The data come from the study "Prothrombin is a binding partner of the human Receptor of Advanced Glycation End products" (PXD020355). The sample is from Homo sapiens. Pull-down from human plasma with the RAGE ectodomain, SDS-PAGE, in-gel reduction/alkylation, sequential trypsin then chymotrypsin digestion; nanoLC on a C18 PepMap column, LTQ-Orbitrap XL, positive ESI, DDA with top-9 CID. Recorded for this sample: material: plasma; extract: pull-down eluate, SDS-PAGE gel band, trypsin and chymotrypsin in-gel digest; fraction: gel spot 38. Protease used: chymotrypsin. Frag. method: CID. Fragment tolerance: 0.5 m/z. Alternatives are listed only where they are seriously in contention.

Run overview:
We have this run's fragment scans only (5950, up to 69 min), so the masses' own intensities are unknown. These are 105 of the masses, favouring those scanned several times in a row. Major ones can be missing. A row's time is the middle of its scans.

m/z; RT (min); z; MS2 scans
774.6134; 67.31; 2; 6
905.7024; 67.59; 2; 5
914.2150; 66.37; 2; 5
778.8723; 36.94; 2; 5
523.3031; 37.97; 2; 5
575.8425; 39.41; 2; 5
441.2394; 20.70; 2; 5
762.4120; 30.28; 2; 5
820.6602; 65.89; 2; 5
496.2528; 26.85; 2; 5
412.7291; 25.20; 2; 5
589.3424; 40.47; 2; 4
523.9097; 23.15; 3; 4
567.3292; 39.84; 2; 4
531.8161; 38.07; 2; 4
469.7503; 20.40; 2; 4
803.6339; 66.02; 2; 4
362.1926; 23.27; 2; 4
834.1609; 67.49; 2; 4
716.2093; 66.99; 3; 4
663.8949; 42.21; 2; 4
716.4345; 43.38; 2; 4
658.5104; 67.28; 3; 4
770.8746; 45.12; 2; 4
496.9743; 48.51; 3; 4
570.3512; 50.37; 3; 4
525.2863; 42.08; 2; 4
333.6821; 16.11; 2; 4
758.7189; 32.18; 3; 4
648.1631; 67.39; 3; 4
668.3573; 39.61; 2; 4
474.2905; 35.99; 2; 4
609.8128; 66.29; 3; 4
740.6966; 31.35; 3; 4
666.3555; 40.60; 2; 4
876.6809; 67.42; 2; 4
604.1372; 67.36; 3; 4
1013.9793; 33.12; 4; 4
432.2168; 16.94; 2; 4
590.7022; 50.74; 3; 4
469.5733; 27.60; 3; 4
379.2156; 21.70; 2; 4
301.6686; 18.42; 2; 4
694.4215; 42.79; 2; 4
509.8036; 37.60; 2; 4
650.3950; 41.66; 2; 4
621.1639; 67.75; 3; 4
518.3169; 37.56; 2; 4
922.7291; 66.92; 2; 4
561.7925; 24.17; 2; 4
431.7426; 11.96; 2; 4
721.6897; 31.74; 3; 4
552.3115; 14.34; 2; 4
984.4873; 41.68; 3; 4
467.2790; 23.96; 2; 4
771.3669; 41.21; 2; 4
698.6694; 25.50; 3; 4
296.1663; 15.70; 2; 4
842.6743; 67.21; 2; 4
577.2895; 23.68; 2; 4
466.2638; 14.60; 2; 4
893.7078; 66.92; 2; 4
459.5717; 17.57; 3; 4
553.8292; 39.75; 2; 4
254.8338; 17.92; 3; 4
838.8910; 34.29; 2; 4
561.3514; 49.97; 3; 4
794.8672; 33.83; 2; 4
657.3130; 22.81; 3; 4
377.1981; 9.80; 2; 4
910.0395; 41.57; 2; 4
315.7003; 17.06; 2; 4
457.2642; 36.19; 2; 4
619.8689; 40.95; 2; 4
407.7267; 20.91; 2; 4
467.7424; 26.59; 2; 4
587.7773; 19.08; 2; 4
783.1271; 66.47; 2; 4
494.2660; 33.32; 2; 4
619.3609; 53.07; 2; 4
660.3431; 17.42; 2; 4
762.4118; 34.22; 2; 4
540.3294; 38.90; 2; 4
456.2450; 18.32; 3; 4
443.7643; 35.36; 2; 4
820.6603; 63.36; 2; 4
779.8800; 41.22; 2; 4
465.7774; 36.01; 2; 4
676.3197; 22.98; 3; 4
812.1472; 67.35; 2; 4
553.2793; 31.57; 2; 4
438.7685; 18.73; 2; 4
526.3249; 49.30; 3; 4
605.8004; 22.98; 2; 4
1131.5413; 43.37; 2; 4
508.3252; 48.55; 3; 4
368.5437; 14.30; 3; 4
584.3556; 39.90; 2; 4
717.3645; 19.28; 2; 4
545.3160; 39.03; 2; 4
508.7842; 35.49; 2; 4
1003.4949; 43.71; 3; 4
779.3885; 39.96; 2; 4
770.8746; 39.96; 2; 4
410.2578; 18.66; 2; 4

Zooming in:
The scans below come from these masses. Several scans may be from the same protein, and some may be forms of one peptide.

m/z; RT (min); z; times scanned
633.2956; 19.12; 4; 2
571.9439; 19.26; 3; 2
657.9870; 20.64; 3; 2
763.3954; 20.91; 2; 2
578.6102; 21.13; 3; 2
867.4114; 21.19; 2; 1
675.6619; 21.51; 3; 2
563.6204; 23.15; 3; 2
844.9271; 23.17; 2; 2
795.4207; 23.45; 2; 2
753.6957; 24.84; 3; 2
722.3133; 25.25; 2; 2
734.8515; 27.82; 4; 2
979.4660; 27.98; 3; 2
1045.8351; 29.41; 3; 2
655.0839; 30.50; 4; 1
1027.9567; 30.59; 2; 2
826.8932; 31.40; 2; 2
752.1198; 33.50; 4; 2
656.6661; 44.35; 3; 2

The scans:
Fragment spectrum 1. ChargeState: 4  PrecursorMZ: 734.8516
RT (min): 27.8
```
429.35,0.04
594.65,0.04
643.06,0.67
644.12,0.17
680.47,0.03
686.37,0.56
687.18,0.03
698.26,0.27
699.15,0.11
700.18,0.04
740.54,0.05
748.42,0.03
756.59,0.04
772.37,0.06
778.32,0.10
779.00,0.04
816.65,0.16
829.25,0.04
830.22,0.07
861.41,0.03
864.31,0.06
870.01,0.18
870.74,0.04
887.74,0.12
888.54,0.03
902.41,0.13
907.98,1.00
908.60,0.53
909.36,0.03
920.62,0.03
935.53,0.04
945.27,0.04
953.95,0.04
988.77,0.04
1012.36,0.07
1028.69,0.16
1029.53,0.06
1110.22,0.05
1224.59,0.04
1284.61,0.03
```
Explained peaks: {"y6": 748.42, "y7 +I": 861.41, "y11": 1284.61, "y11^2": 643.06, "y13^2 +VQ": 756.59, "y15^2 +DF": 887.74, "y18^2 +PGK": 1028.69, "y18^3": 686.37, "y19^2 +Y": 1110.22, "y19^3": 740.54, "y20^3 +I": 778.32, "y21^3 +D": 816.65, "y22^3 +C[Carbamidomethyl]": 870.01, "y23^3 +N": 907.98, "y12-H2O^2 or y12-NH3^2": 698.26}
Leading candidate: SQNC[Carbamidomethyl]DIYPGKDFVQPPTKIC[Carbamidomethyl]VGC[Carbamidomethyl]PR (confidence 99%)

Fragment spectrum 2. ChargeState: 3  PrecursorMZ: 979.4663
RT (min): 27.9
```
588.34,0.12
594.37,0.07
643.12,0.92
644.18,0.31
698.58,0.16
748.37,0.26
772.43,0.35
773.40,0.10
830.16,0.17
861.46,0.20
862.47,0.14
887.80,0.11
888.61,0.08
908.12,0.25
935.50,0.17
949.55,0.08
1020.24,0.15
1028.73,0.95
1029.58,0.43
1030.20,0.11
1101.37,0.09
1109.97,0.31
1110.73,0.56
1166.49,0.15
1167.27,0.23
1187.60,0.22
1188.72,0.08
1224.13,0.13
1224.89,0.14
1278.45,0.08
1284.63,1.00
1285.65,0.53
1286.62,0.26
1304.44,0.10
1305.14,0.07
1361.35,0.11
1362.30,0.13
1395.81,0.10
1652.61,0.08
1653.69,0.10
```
Same neutral mass as scan 1, at another charge and at about the same time. Recurring here: that scan's y6, y7, y11, y11^2, y15^2, y18^2, y19^2 and y23^3.
Explained peaks: {"y5": 588.34, "y6 +C[Carbamidomethyl]": 748.37, "y7 +I": 861.46, "y10 +PTK": 1187.60, "y10^2": 594.37, "y11 +P": 1284.63, "y11^2": 643.12, "y14^2 +FVQ": 830.16, "y15^2 +D": 887.80, "y18^2 +PGK": 1028.73, "y19^2 +Y": 1109.97, "y21^2 +DI": 1224.13, "y22^2 +C[Carbamidomethyl]": 1304.44, "y23^2 +N": 1361.35, "y23^3": 908.12, "b11": 1278.45, "b21^2": 1224.89, "y7 isotope": 862.47, "y10 isotope": 1188.72, "y11 isotope": 1285.65}
Leading candidate: SQNC[Carbamidomethyl]DIYPGKDFVQPPTKIC[Carbamidomethyl]VGC[Carbamidomethyl]PR (confidence 99%)

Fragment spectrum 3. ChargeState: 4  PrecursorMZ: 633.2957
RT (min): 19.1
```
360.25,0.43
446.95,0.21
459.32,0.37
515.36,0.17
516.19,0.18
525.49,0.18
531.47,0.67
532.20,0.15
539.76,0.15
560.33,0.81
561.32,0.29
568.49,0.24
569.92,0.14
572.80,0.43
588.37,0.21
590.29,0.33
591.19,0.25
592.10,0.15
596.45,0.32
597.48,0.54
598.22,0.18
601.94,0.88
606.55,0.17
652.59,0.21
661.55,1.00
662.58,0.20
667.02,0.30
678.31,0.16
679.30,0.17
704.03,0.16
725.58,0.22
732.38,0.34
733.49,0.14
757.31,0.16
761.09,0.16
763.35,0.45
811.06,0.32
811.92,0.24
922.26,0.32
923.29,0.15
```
Explained peaks: {"y3 +GKR": 360.25, "y4 +V": 459.32, "y5 +T": 560.33, "y7 +TA": 732.38, "y8^2 +C[Carbamidomethyl]": 446.95, "y10^2 +GE": 539.76, "y11^2 +T": 590.29, "y13^2 +AA": 661.55, "y14^2 +K": 725.58, "y15^2 +A": 761.09, "y16^3 +A": 531.47, "y17^3 +D": 569.92, "y19^3 +YK": 667.02, "y21^3 +C[Carbamidomethyl]E": 763.35, "b4-NH3": 516.19, "b5-H2O": 678.31, "b5-NH3": 679.30, "y5 isotope": 561.32, "y7 isotope": 733.49}
Leading candidate: QDC[Carbamidomethyl]EYKDAAKAATGEC[Carbamidomethyl]TATVGKR (confidence 99%)

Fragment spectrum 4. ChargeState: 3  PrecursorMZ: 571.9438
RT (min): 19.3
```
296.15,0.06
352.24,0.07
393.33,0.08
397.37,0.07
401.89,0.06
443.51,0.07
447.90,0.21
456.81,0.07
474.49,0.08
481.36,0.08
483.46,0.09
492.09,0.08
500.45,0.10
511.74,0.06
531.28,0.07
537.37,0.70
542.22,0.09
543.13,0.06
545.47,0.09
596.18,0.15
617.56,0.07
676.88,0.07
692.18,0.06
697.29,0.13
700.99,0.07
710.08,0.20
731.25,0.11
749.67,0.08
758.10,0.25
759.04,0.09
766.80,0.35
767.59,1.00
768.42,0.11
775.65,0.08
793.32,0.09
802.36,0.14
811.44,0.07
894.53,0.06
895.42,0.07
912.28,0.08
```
Explained peaks: {"y5": 596.18, "y6 +T": 697.29, "y7 +N": 811.44, "y8 +T": 912.28, "y8^2": 456.81, "y9^2 +A": 492.09, "y10^2 +V": 542.22, "b7": 731.25, "b8 +A": 802.36, "b8^2": 401.89, "b14^2": 710.08, "b15^2 +N": 766.80, "y15^2 or y7-H2O": 793.32}
Leading candidate: KQGFGNVATNTDGKNY (confidence 99%)

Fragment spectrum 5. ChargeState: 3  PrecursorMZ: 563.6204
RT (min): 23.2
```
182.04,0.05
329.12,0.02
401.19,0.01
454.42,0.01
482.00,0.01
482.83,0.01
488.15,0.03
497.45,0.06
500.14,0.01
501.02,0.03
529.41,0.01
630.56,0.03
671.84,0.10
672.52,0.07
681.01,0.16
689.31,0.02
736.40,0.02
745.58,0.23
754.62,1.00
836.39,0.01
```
Explained peaks: {"y1 +Y": 182.04, "y2 +F": 329.12, "b12^2": 630.56, "b13^2 +T": 681.01, "b14^2 +F": 754.62, "b13-H2O^2": 671.84, "b14-H2O^2": 745.58}
Leading candidate: RITEATKTVGSDTFY (confidence 99%)

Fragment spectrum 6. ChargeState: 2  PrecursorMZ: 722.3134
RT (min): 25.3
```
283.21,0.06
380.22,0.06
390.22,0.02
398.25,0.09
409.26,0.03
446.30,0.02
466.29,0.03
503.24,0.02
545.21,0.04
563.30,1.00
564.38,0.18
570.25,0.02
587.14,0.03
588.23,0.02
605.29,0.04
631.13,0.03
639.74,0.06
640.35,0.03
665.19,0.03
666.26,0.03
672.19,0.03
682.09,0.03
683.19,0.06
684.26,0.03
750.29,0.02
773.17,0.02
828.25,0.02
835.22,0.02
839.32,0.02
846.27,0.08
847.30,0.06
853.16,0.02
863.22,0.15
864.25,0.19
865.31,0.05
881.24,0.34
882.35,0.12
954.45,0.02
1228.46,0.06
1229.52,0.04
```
Explained peaks: {"y3 +KDF": 409.26, "y4 +G": 466.29, "y5 +P": 563.30, "y8 +DIY": 954.45, "y10 +NC[Carbamidomethyl]": 1228.46, "b5": 605.29, "b7 +IY": 881.24, "y5-H2O": 545.21, "b5-H2O": 587.14, "b7-H2O": 863.22, "b7-NH3": 864.25, "y5 isotope": 564.38, "b7-NH3 isotope": 865.31, "b7 isotope": 882.35, "y10 isotope": 1229.52}
Leading candidate: SQNC[Carbamidomethyl]DIYPGKDF (confidence 99%)

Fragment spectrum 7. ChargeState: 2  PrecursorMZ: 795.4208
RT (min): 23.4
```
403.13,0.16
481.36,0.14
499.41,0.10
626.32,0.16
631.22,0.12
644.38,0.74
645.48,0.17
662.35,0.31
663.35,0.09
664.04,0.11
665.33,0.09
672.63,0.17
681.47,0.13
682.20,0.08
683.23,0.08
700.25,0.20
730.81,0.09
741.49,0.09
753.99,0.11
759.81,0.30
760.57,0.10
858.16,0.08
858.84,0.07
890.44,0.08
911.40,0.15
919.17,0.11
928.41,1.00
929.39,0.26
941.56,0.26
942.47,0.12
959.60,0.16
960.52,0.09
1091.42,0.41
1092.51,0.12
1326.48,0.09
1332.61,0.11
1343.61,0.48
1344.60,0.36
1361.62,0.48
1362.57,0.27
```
Explained peaks: {"y5": 631.22, "y8 +PTV": 928.41, "y9 +Y": 1091.42, "y11 +KI": 1332.61, "y12^2 +K": 730.81, "b4": 499.41, "b5 +Y": 662.35, "b8 +PTV": 959.60, "b11 +NC[Carbamidomethyl]Q": 1361.62, "b11^2": 681.47, "y8-NH3": 911.40, "b4-H2O": 481.36, "b5-H2O": 644.38, "b8-H2O": 941.56, "b11-H2O": 1343.61, "b5-H2O isotope": 645.48, "b5 isotope": 663.35, "y8 isotope": 929.39, "b8 isotope": 960.52, "y9 isotope": 1092.51, "b11-H2O isotope": 1344.60, "b11 isotope": 1362.57}
Leading candidate: EKKIYPTVNC[Carbamidomethyl]QPL (confidence 99%)

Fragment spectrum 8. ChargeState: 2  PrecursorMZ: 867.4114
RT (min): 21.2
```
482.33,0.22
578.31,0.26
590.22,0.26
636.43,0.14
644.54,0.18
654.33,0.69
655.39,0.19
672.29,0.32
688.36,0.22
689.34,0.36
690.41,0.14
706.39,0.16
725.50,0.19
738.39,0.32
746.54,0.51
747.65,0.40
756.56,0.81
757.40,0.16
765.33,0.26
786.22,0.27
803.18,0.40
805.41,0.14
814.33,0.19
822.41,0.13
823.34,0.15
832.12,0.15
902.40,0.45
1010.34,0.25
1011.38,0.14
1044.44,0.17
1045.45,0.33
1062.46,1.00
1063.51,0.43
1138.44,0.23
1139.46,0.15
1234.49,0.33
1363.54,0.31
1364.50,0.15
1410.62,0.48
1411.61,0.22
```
Explained peaks: {"y5": 578.31, "y6 +Q": 706.39, "y7 +V": 805.41, "y8 +P": 902.40, "y9 +C[Carbamidomethyl]": 1062.46, "y11 +GD": 1234.49, "y12 +E": 1363.54, "y13^2 +K": 746.54, "y14^2 +I": 803.18, "b6": 672.29, "b14^2": 765.33, "y6-H2O": 688.36, "y9-H2O": 1044.44, "y9-NH3": 1045.45, "b4-H2O": 482.33, "b6-H2O": 654.33, "b7-H2O": 814.33, "b9-H2O": 1010.34, "b10-H2O": 1138.44, "b13-H2O": 1410.62, "b6-H2O isotope": 655.39, "y9 isotope": 1063.51, "y12 isotope": 1364.50}
Leading candidate: EIKEGDC[Carbamidomethyl]PVQSGKTW (confidence 99%)

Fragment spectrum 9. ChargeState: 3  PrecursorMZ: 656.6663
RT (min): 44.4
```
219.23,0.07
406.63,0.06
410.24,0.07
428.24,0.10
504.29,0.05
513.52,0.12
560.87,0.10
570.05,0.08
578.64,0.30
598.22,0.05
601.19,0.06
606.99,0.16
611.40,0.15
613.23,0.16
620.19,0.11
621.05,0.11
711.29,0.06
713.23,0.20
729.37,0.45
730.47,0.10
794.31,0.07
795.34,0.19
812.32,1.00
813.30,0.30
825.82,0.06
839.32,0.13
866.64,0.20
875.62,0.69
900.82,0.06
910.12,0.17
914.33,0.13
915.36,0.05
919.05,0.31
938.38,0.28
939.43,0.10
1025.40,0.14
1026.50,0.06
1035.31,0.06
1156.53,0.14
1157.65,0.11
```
Explained peaks: {"y2 +SL": 219.23, "y6": 729.37, "y10": 1156.53, "b7": 713.23, "b8 +V": 812.32, "b8^2": 406.63, "b12^2": 620.19, "b15^2 +PWQ": 825.82, "b16^2 +V": 875.62, "b17^2 +S": 919.05, "y4-H2O": 428.24, "y6-H2O": 711.29, "b8-H2O": 794.31, "b8-NH3": 795.34, "b12-H2O^2": 611.40, "b16-H2O^2": 866.64, "b17-H2O^2": 910.12, "y6 isotope": 730.47, "b8 isotope": 813.30, "y10 isotope": 1157.65}
Leading candidate: IVNGEEAVPGSWPWQVSL (confidence 90%)

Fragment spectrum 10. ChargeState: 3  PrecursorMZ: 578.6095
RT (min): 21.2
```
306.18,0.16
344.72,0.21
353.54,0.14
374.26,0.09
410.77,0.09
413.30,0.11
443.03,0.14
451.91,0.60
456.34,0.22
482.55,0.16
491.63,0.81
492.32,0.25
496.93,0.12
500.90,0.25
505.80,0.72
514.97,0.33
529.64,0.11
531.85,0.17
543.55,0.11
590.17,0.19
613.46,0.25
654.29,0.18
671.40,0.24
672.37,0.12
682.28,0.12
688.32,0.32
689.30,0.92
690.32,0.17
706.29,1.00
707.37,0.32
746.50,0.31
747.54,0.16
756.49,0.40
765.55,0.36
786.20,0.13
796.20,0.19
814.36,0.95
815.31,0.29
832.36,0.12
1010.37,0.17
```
Same neutral mass as scan 8, at another charge and at about the same time. The peaks in common include that scan's b14^2, y6 and y13^2.
Explained peaks: {"y2 +TW": 306.18, "y6": 706.29, "y8^2 +PV": 451.91, "y9^2 +C[Carbamidomethyl]": 531.85, "y12^2 +EGD": 682.28, "y13^2 +K": 746.50, "b7": 832.36, "b9^2 +PV": 514.97, "b14^2": 765.55, "b6-H2O": 654.29, "b8-H2O^2": 456.34, "b9-H2O^2": 505.80, "b11-H2O^2": 613.46, "b14-H2O^2": 756.49, "y6 isotope": 707.37}
Leading candidate: EIKEGDC[Carbamidomethyl]PVQSGKTW (confidence 99%)

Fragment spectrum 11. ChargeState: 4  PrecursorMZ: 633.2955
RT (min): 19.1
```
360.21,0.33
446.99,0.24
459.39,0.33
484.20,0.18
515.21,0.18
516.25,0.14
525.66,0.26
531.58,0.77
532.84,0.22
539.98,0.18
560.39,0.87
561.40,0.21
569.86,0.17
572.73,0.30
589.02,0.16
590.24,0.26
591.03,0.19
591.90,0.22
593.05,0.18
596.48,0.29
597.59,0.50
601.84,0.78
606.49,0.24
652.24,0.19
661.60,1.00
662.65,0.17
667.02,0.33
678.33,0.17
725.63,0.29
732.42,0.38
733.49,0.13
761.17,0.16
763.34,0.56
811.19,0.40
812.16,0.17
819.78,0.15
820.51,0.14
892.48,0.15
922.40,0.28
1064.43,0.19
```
The same precursor as scan 3 and at about the same time. Shared peaks include that scan's y11^2, y13^2, y14^2, y15^2, y16^3, y17^3, y19^3 and y21^3.
Explained peaks: {"y3 +GKR": 360.21, "y4 +V": 459.39, "y5 +T": 560.39, "y7 +TA": 732.42, "y8 +C[Carbamidomethyl]": 892.48, "y8^2": 446.99, "y10^2 +GE": 539.98, "y11^2 +T": 590.24, "y13^2 +AA": 661.60, "y14^2 +K": 725.63, "y14^3": 484.20, "y15^2 +A": 761.17, "y16^3 +A": 531.58, "y17^3 +D": 569.86, "y19^3 +YK": 667.02, "y21^3 +C[Carbamidomethyl]E": 763.34, "b15^2": 819.78, "b4-H2O": 515.21, "b7-NH3": 922.40, "b9-NH3 or y20^2": 1064.43, "y5 isotope": 561.40, "y7 isotope": 733.49}
Leading candidate: QDC[Carbamidomethyl]EYKDAAKAATGEC[Carbamidomethyl]TATVGKR (confidence 99%)

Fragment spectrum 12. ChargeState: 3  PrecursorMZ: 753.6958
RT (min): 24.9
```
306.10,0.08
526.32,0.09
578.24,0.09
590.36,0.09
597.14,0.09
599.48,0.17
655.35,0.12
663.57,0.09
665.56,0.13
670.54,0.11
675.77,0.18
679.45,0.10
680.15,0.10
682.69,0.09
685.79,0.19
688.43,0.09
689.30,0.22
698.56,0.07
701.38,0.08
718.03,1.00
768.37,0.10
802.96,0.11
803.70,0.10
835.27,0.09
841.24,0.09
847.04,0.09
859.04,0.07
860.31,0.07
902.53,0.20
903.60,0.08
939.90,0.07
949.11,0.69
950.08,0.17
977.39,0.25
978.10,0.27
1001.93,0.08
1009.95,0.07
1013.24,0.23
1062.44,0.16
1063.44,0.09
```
Compared with scan 8, this peptide measures about 525.26 Da heavier. Shared peaks include scan 8's y5, y8, y9 and y14^2.
Explained peaks: {"y2 +TW": 306.10, "y5 +SGK": 578.24, "y8 +PVQ": 902.53, "y9 +C[Carbamidomethyl]": 1062.44, "y12^2 +EGD": 682.69, "y14^2 +IK": 802.96, "y16^2 +YE": 949.11, "y17^2 +K": 1013.24, "y17^3": 675.77, "b4": 526.32, "b5 +E": 655.35, "b6 +I": 768.37, "b10^2": 599.48, "b11^2 +C[Carbamidomethyl]": 679.45, "b17^2": 977.39, "b18^3 +T": 685.79, "y6-H2O": 688.43, "y6-NH3": 689.30, "y16-H2O^2": 939.90, "b11-H2O^2": 670.54, "b10-H2O^2 or b15^3": 590.36, "y8 isotope": 903.60, "y9 isotope": 1063.44}
Leading candidate: SFKYEIKEGDC[Carbamidomethyl]PVQSGKTW (confidence 99%)

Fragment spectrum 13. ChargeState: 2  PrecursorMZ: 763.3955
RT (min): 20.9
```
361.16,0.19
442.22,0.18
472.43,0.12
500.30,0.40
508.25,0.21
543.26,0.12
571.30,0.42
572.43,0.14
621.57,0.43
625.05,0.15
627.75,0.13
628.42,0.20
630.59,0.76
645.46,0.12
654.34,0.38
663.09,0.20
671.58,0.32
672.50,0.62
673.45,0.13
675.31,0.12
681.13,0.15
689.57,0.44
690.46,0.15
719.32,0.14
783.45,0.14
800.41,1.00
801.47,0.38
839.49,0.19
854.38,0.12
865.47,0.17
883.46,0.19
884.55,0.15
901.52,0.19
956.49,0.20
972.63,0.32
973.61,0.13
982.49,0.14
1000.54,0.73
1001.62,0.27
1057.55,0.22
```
Explained peaks: {"y8": 854.38, "b4": 500.30, "b5 +A": 571.30, "b6 +T": 672.50, "b7 +K": 800.41, "b8 +T": 901.52, "b9 +V": 1000.54, "b10 +G": 1057.55, "b12^2 +SD": 630.59, "y5-H2O": 508.25, "b6-H2O": 654.34, "b7-NH3": 783.45, "b8-H2O": 883.46, "b9-H2O": 982.49, "a5": 543.26, "b5 isotope": 572.43, "b6 isotope": 673.45, "b7 isotope": 801.47, "b9 isotope": 1001.62}
Leading candidate: RITEATKTVGSDTF (confidence 99%)

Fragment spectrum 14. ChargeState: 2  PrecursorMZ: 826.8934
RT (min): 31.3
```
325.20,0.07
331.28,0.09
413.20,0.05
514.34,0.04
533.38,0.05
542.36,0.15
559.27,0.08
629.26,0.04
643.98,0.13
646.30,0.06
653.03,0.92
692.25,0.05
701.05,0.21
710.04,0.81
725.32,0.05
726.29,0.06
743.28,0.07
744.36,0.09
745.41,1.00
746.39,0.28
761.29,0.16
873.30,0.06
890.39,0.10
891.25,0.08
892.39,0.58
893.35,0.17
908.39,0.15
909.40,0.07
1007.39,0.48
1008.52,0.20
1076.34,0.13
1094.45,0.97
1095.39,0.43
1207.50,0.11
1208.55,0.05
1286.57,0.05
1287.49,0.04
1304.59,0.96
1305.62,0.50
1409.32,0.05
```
Explained peaks: {"y3 +SPK": 331.28, "y5 +TT": 533.38, "y7 +PD": 745.41, "y8 +F": 892.39, "y9 +D": 1007.39, "y10 +S": 1094.45, "y11 +I": 1207.50, "y12 +P": 1304.59, "y12^2": 653.03, "y13^2 +N": 710.04, "b5": 559.27, "b6 +S": 646.30, "b7 +D": 761.29, "b8 +F": 908.39, "y12-H2O": 1286.57, "y12-H2O^2": 643.98, "y13-H2O^2": 701.05, "b5-NH3": 542.36, "b6-NH3": 629.26, "b7-H2O": 743.28, "b7-NH3": 744.36, "b8-H2O": 890.39, "y7 isotope": 746.39, "y8 isotope": 893.35, "b8 isotope": 909.40, "y9 isotope": 1008.52, "y10 isotope": 1095.39, "y11 isotope": 1208.55, "y12 isotope": 1305.62}
Leading candidate: SFNPISDFPDTTSPK (confidence 99%)

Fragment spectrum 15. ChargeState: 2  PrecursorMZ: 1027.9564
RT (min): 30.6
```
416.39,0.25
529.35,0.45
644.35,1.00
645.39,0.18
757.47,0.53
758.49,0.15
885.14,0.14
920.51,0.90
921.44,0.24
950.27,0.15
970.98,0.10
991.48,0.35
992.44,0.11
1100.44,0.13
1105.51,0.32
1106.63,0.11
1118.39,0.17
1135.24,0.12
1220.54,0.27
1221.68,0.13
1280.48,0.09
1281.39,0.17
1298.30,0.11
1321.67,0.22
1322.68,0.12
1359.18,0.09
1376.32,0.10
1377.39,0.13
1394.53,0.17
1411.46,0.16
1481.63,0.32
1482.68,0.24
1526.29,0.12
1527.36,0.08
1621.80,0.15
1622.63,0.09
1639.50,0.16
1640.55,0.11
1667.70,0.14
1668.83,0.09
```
Explained peaks: {"y3 +QLR": 416.39, "y4 +I": 529.35, "y5 +D": 644.35, "y6 +I": 757.47, "y7 +Y": 920.51, "y8 +A": 991.48, "y9 +N": 1105.51, "y10 +D": 1220.54, "y11 +T": 1321.67, "y12 +C[Carbamidomethyl]": 1481.63, "y14 +GE": 1667.70, "y15^2 +T": 885.14, "y17^2 +GD": 970.98, "b9": 950.27, "b11 +NA": 1135.24, "b12 +Y": 1298.30, "b13 +I": 1411.46, "b15 +DI": 1639.50, "b11-NH3": 1118.39, "b12-H2O": 1280.48, "b12-NH3": 1281.39, "b13-NH3": 1394.53, "y5 isotope": 645.39, "y6 isotope": 758.49, "y7 isotope": 921.44, "y8 isotope": 992.44, "y9 isotope": 1106.63, "y10 isotope": 1221.68, "y11 isotope": 1322.68, "y12 isotope": 1482.68, "b15 isotope": 1640.55, "y14 isotope": 1668.83}
Leading candidate: NGDTGEC[Carbamidomethyl]TDNAYIDIQLR (confidence 99%)

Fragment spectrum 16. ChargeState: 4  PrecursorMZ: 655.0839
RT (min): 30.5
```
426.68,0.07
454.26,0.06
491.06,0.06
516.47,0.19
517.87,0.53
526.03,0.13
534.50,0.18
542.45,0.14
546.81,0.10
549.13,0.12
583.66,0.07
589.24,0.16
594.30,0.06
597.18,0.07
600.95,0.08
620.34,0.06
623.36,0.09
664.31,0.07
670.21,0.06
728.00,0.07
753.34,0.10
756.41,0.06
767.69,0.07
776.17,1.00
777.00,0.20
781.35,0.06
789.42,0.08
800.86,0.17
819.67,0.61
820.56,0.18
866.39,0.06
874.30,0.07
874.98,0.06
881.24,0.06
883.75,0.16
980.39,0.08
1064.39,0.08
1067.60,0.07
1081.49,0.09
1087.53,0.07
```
Explained peaks: {"y9^2": 549.13, "y11^2 +LE": 670.21, "y13^2 +PD": 776.17, "y13^3": 517.87, "y14^2 +S": 819.67, "y14^3": 546.81, "y15^2 +Q": 883.75, "y16^3 +T": 623.36, "b4": 454.26, "b6 +PI": 664.31, "b8^2 +ST": 426.68, "b9 +Q": 980.39, "b10 +S": 1067.60, "b10^2": 534.50, "b16^2": 866.39, "y6-NH3": 756.41, "b15-H2O^2 or y21^3": 800.86}
Leading candidate: GC[Carbamidomethyl]VHPISTQSPDLEPILRHGIQY (confidence 99%)

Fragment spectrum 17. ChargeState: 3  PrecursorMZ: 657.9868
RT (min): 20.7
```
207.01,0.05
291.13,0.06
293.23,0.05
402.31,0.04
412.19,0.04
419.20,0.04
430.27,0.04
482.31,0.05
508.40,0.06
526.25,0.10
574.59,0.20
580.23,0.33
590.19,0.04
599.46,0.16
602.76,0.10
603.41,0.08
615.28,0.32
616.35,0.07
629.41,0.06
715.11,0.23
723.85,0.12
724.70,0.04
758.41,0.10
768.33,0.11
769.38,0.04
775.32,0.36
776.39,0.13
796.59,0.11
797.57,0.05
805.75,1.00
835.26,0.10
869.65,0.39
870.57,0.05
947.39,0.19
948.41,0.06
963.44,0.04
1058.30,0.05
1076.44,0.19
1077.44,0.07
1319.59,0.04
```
Against scan 12, this peptide measures about 287.13 Da lighter. Recurring here: that scan's b4, b6 and b10^2. Shifted by that mass, divided by the ion's charge: that scan's y5 to 291.13 (y3 here), y8 to 615.28 (y6 here), y9 to 775.32 (y7 here), y16^2 to 805.75 (y14^2 here), y17^2 to 869.65 (y15^2 here).
Explained peaks: {"y3 +SGK": 291.13, "y4 +Q": 419.20, "y6 +PV": 615.28, "y7 +C[Carbamidomethyl]": 775.32, "y9 +GD": 947.39, "y10 +E": 1076.44, "y11^2 +K": 602.76, "y13^2 +EI": 723.85, "y14^2 +Y": 805.75, "y15^2 +K": 869.65, "y15^3": 580.23, "b4": 526.25, "b6 +EI": 768.33, "b10^2": 599.46, "y7-NH3": 758.41, "y14-H2O^2": 796.59, "a2": 207.01, "y6 isotope": 616.35, "b6 isotope": 769.38, "y7 isotope": 776.39, "y9 isotope": 948.41, "y10 isotope": 1077.44}
Leading candidate: SFKYEIKEGDC[Carbamidomethyl]PVQSGK (confidence 99%)

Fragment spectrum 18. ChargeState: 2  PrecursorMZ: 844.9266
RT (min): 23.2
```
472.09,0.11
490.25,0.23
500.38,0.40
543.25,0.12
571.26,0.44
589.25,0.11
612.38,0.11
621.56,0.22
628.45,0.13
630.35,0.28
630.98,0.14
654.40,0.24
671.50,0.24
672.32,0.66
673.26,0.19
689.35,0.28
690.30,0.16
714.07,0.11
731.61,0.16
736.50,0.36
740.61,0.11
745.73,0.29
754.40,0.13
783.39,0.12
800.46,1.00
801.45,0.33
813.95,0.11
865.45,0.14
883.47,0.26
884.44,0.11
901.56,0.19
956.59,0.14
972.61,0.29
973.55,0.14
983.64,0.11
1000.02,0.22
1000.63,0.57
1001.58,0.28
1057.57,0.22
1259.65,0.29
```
Compared with scan 13, the neutral mass is about 163.06 Da heavier. The peaks in common include scan 13's b4, b5, b6, b7, b8, b9, b10 and b12^2.
Explained peaks: {"y6": 689.35, "b4": 500.38, "b5 +A": 571.26, "b6 +T": 672.32, "b7 +K": 800.46, "b8 +T": 901.56, "b9 +V": 1000.63, "b10 +G": 1057.57, "b12 +SD": 1259.65, "b12^2": 630.35, "b14^2 +TF": 754.40, "b6-H2O": 654.40, "b7-NH3": 783.39, "b8-H2O": 883.47, "b9-NH3": 983.64, "a5": 543.25, "a9": 972.61, "b6 isotope": 673.26, "y6 isotope": 690.30, "b7 isotope": 801.45, "b9 isotope": 1001.58}
Leading candidate: RITEATKTVGSDTFY (confidence 99%)

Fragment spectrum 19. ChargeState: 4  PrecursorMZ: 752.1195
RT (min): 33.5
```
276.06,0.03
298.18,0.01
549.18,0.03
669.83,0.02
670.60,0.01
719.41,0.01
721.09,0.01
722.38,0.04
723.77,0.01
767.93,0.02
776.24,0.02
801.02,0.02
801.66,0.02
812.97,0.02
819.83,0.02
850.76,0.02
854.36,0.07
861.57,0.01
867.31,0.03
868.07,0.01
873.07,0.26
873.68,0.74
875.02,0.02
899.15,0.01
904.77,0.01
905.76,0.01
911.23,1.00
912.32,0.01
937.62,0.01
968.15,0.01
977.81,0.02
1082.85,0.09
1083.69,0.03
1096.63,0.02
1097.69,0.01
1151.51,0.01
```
Explained peaks: {"y9": 1096.63, "y9^2": 549.18, "y14^2": 819.83, "y17^2 +STQ": 977.81, "y19^2 +PI": 1082.85, "y19^3": 722.38, "y22^3 +C[Carbamidomethyl]VH": 854.36, "y23^3 +G": 873.07, "y24^3 +L": 911.23, "b2 +DC[Carbamidomethyl]": 276.06, "y9 isotope": 1097.69}
Leading candidate: DC[Carbamidomethyl]LGC[Carbamidomethyl]VHPISTQSPDLEPILRHGIQY (confidence 99%)

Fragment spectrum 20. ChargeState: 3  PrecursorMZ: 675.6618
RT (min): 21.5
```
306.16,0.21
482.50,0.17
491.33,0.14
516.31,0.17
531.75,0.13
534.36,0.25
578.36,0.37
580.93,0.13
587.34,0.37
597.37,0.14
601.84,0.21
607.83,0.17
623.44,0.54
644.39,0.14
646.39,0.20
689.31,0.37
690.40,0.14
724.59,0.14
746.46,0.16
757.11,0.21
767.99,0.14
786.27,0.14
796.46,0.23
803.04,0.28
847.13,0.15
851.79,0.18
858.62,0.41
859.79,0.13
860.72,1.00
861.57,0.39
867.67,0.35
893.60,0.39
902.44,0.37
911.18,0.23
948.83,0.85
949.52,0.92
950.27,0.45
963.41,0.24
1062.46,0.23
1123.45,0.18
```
Compared with scan 12, the neutral mass is about 234.10 Da lighter. Recurring here: that scan's y2, y5, y8, y9, y14^2 and y16^2. Shifted by that mass, divided by the ion's charge: scan 12's b6 to 534.36 (b4 here), b10^2 to 482.50 (b8^2 here), b17^2 to 860.72 (b15^2 here), b18^3 to 607.83 (b16^3 here).
Explained peaks: {"y2 +TW": 306.16, "y4 +GK": 491.33, "y5 +S": 578.36, "y8 +PVQ": 902.44, "y9 +C[Carbamidomethyl]": 1062.46, "y9^2": 531.75, "y13^2": 746.46, "y14^2 +I": 803.04, "y15^2 +E": 867.67, "y16^2 +Y": 948.83, "b4": 534.36, "b8": 963.41, "b8^2": 482.50, "b9 +C[Carbamidomethyl]": 1123.45, "b12^2 +PVQ": 724.59, "b13^2 +S": 767.99, "b14^2 +G": 796.46, "b15^2 +K": 860.72, "b16^2 +T": 911.18, "b16^3": 607.83, "y6-NH3": 689.31, "b4-H2O": 516.31, "b5-H2O": 644.39, "b10-H2O^2 or b16-H2O^3": 601.84, "y6-NH3 isotope": 690.40}
Leading candidate: KYEIKEGDC[Carbamidomethyl]PVQSGKTW (confidence 99%)

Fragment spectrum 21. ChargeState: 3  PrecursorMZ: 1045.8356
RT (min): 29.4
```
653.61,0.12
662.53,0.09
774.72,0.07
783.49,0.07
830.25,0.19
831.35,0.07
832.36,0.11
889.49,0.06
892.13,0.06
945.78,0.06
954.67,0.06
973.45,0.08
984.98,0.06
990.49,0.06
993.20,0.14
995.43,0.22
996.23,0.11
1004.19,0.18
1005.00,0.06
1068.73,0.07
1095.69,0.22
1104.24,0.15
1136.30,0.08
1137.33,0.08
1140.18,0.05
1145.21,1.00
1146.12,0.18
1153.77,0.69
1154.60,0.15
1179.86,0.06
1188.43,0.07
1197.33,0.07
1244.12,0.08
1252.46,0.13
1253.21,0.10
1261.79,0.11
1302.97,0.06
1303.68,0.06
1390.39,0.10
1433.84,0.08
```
Explained peaks: {"y8": 830.25, "b11^2": 662.53, "b13^2 +EL": 783.49, "b17^2": 1004.19, "b18^2 +E": 1068.73, "b19^2 +A": 1104.24, "b20^2 +V": 1153.77, "b21^2 +S": 1197.33, "b17-H2O^2 or b17-NH3^2": 995.43, "b22-H2O^2 or b22-NH3^2": 1252.46, "y8 isotope": 831.35}
Leading candidate: QQERPIRNSVDELNNNVEAVSQTSSSSF (confidence 90%)

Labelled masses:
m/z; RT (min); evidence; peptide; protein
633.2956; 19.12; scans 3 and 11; QDC[Carbamidomethyl]EYKDAAKAATGEC[Carbamidomethyl]TATVGKR; KNG1
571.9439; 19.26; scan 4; KQGFGNVATNTDGKNY; FGB
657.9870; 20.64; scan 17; SFKYEIKEGDC[Carbamidomethyl]PVQSGK; KNG1
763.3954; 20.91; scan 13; RITEATKTVGSDTF; KNG1
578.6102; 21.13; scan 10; EIKEGDC[Carbamidomethyl]PVQSGKTW; KNG1
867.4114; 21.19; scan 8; EIKEGDC[Carbamidomethyl]PVQSGKTW; KNG1
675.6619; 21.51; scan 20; KYEIKEGDC[Carbamidomethyl]PVQSGKTW; KNG1
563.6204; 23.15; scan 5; RITEATKTVGSDTFY; KNG1
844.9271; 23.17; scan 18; RITEATKTVGSDTFY; KNG1
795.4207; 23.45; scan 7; EKKIYPTVNC[Carbamidomethyl]QPL; KNG1
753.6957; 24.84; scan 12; SFKYEIKEGDC[Carbamidomethyl]PVQSGKTW; KNG1
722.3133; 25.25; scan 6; SQNC[Carbamidomethyl]DIYPGKDF; KNG1
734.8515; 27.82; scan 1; SQNC[Carbamidomethyl]DIYPGKDFVQPPTKIC[Carbamidomethyl]VGC[Carbamidomethyl]PR; KNG1
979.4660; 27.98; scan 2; SQNC[Carbamidomethyl]DIYPGKDFVQPPTKIC[Carbamidomethyl]VGC[Carbamidomethyl]PR; KNG1
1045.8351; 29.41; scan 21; QQERPIRNSVDELNNNVEAVSQTSSSSF; FGB
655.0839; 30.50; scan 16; GC[Carbamidomethyl]VHPISTQSPDLEPILRHGIQY; KNG1
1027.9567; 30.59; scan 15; NGDTGEC[Carbamidomethyl]TDNAYIDIQLR; KNG1
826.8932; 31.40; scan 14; SFNPISDFPDTTSPK; KNG1
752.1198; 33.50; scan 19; DC[Carbamidomethyl]LGC[Carbamidomethyl]VHPISTQSPDLEPILRHGIQY; KNG1
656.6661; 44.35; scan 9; IVNGEEAVPGSWPWQVSL; Chymotrypsinogen A (P00766) of Bos taurus, a contaminant

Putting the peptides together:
- Scans 1, 2, 3, 5, 6, 7, 8, 10, 11, 12, 13, 14, 15, 16, 17, 18, 19 and 20: 14 peptides of Kininogen-1 (KNG1, P01042). These scans cover residues 58-114, 141-166, 223-240, 245-269, 361-373 and 599-613 of its 644 residues.
- Scans 4 and 21: 2 peptides of Fibrinogen beta chain (FGB, P02675). These scans cover residues 118-145 and 300-315 of its 491 residues.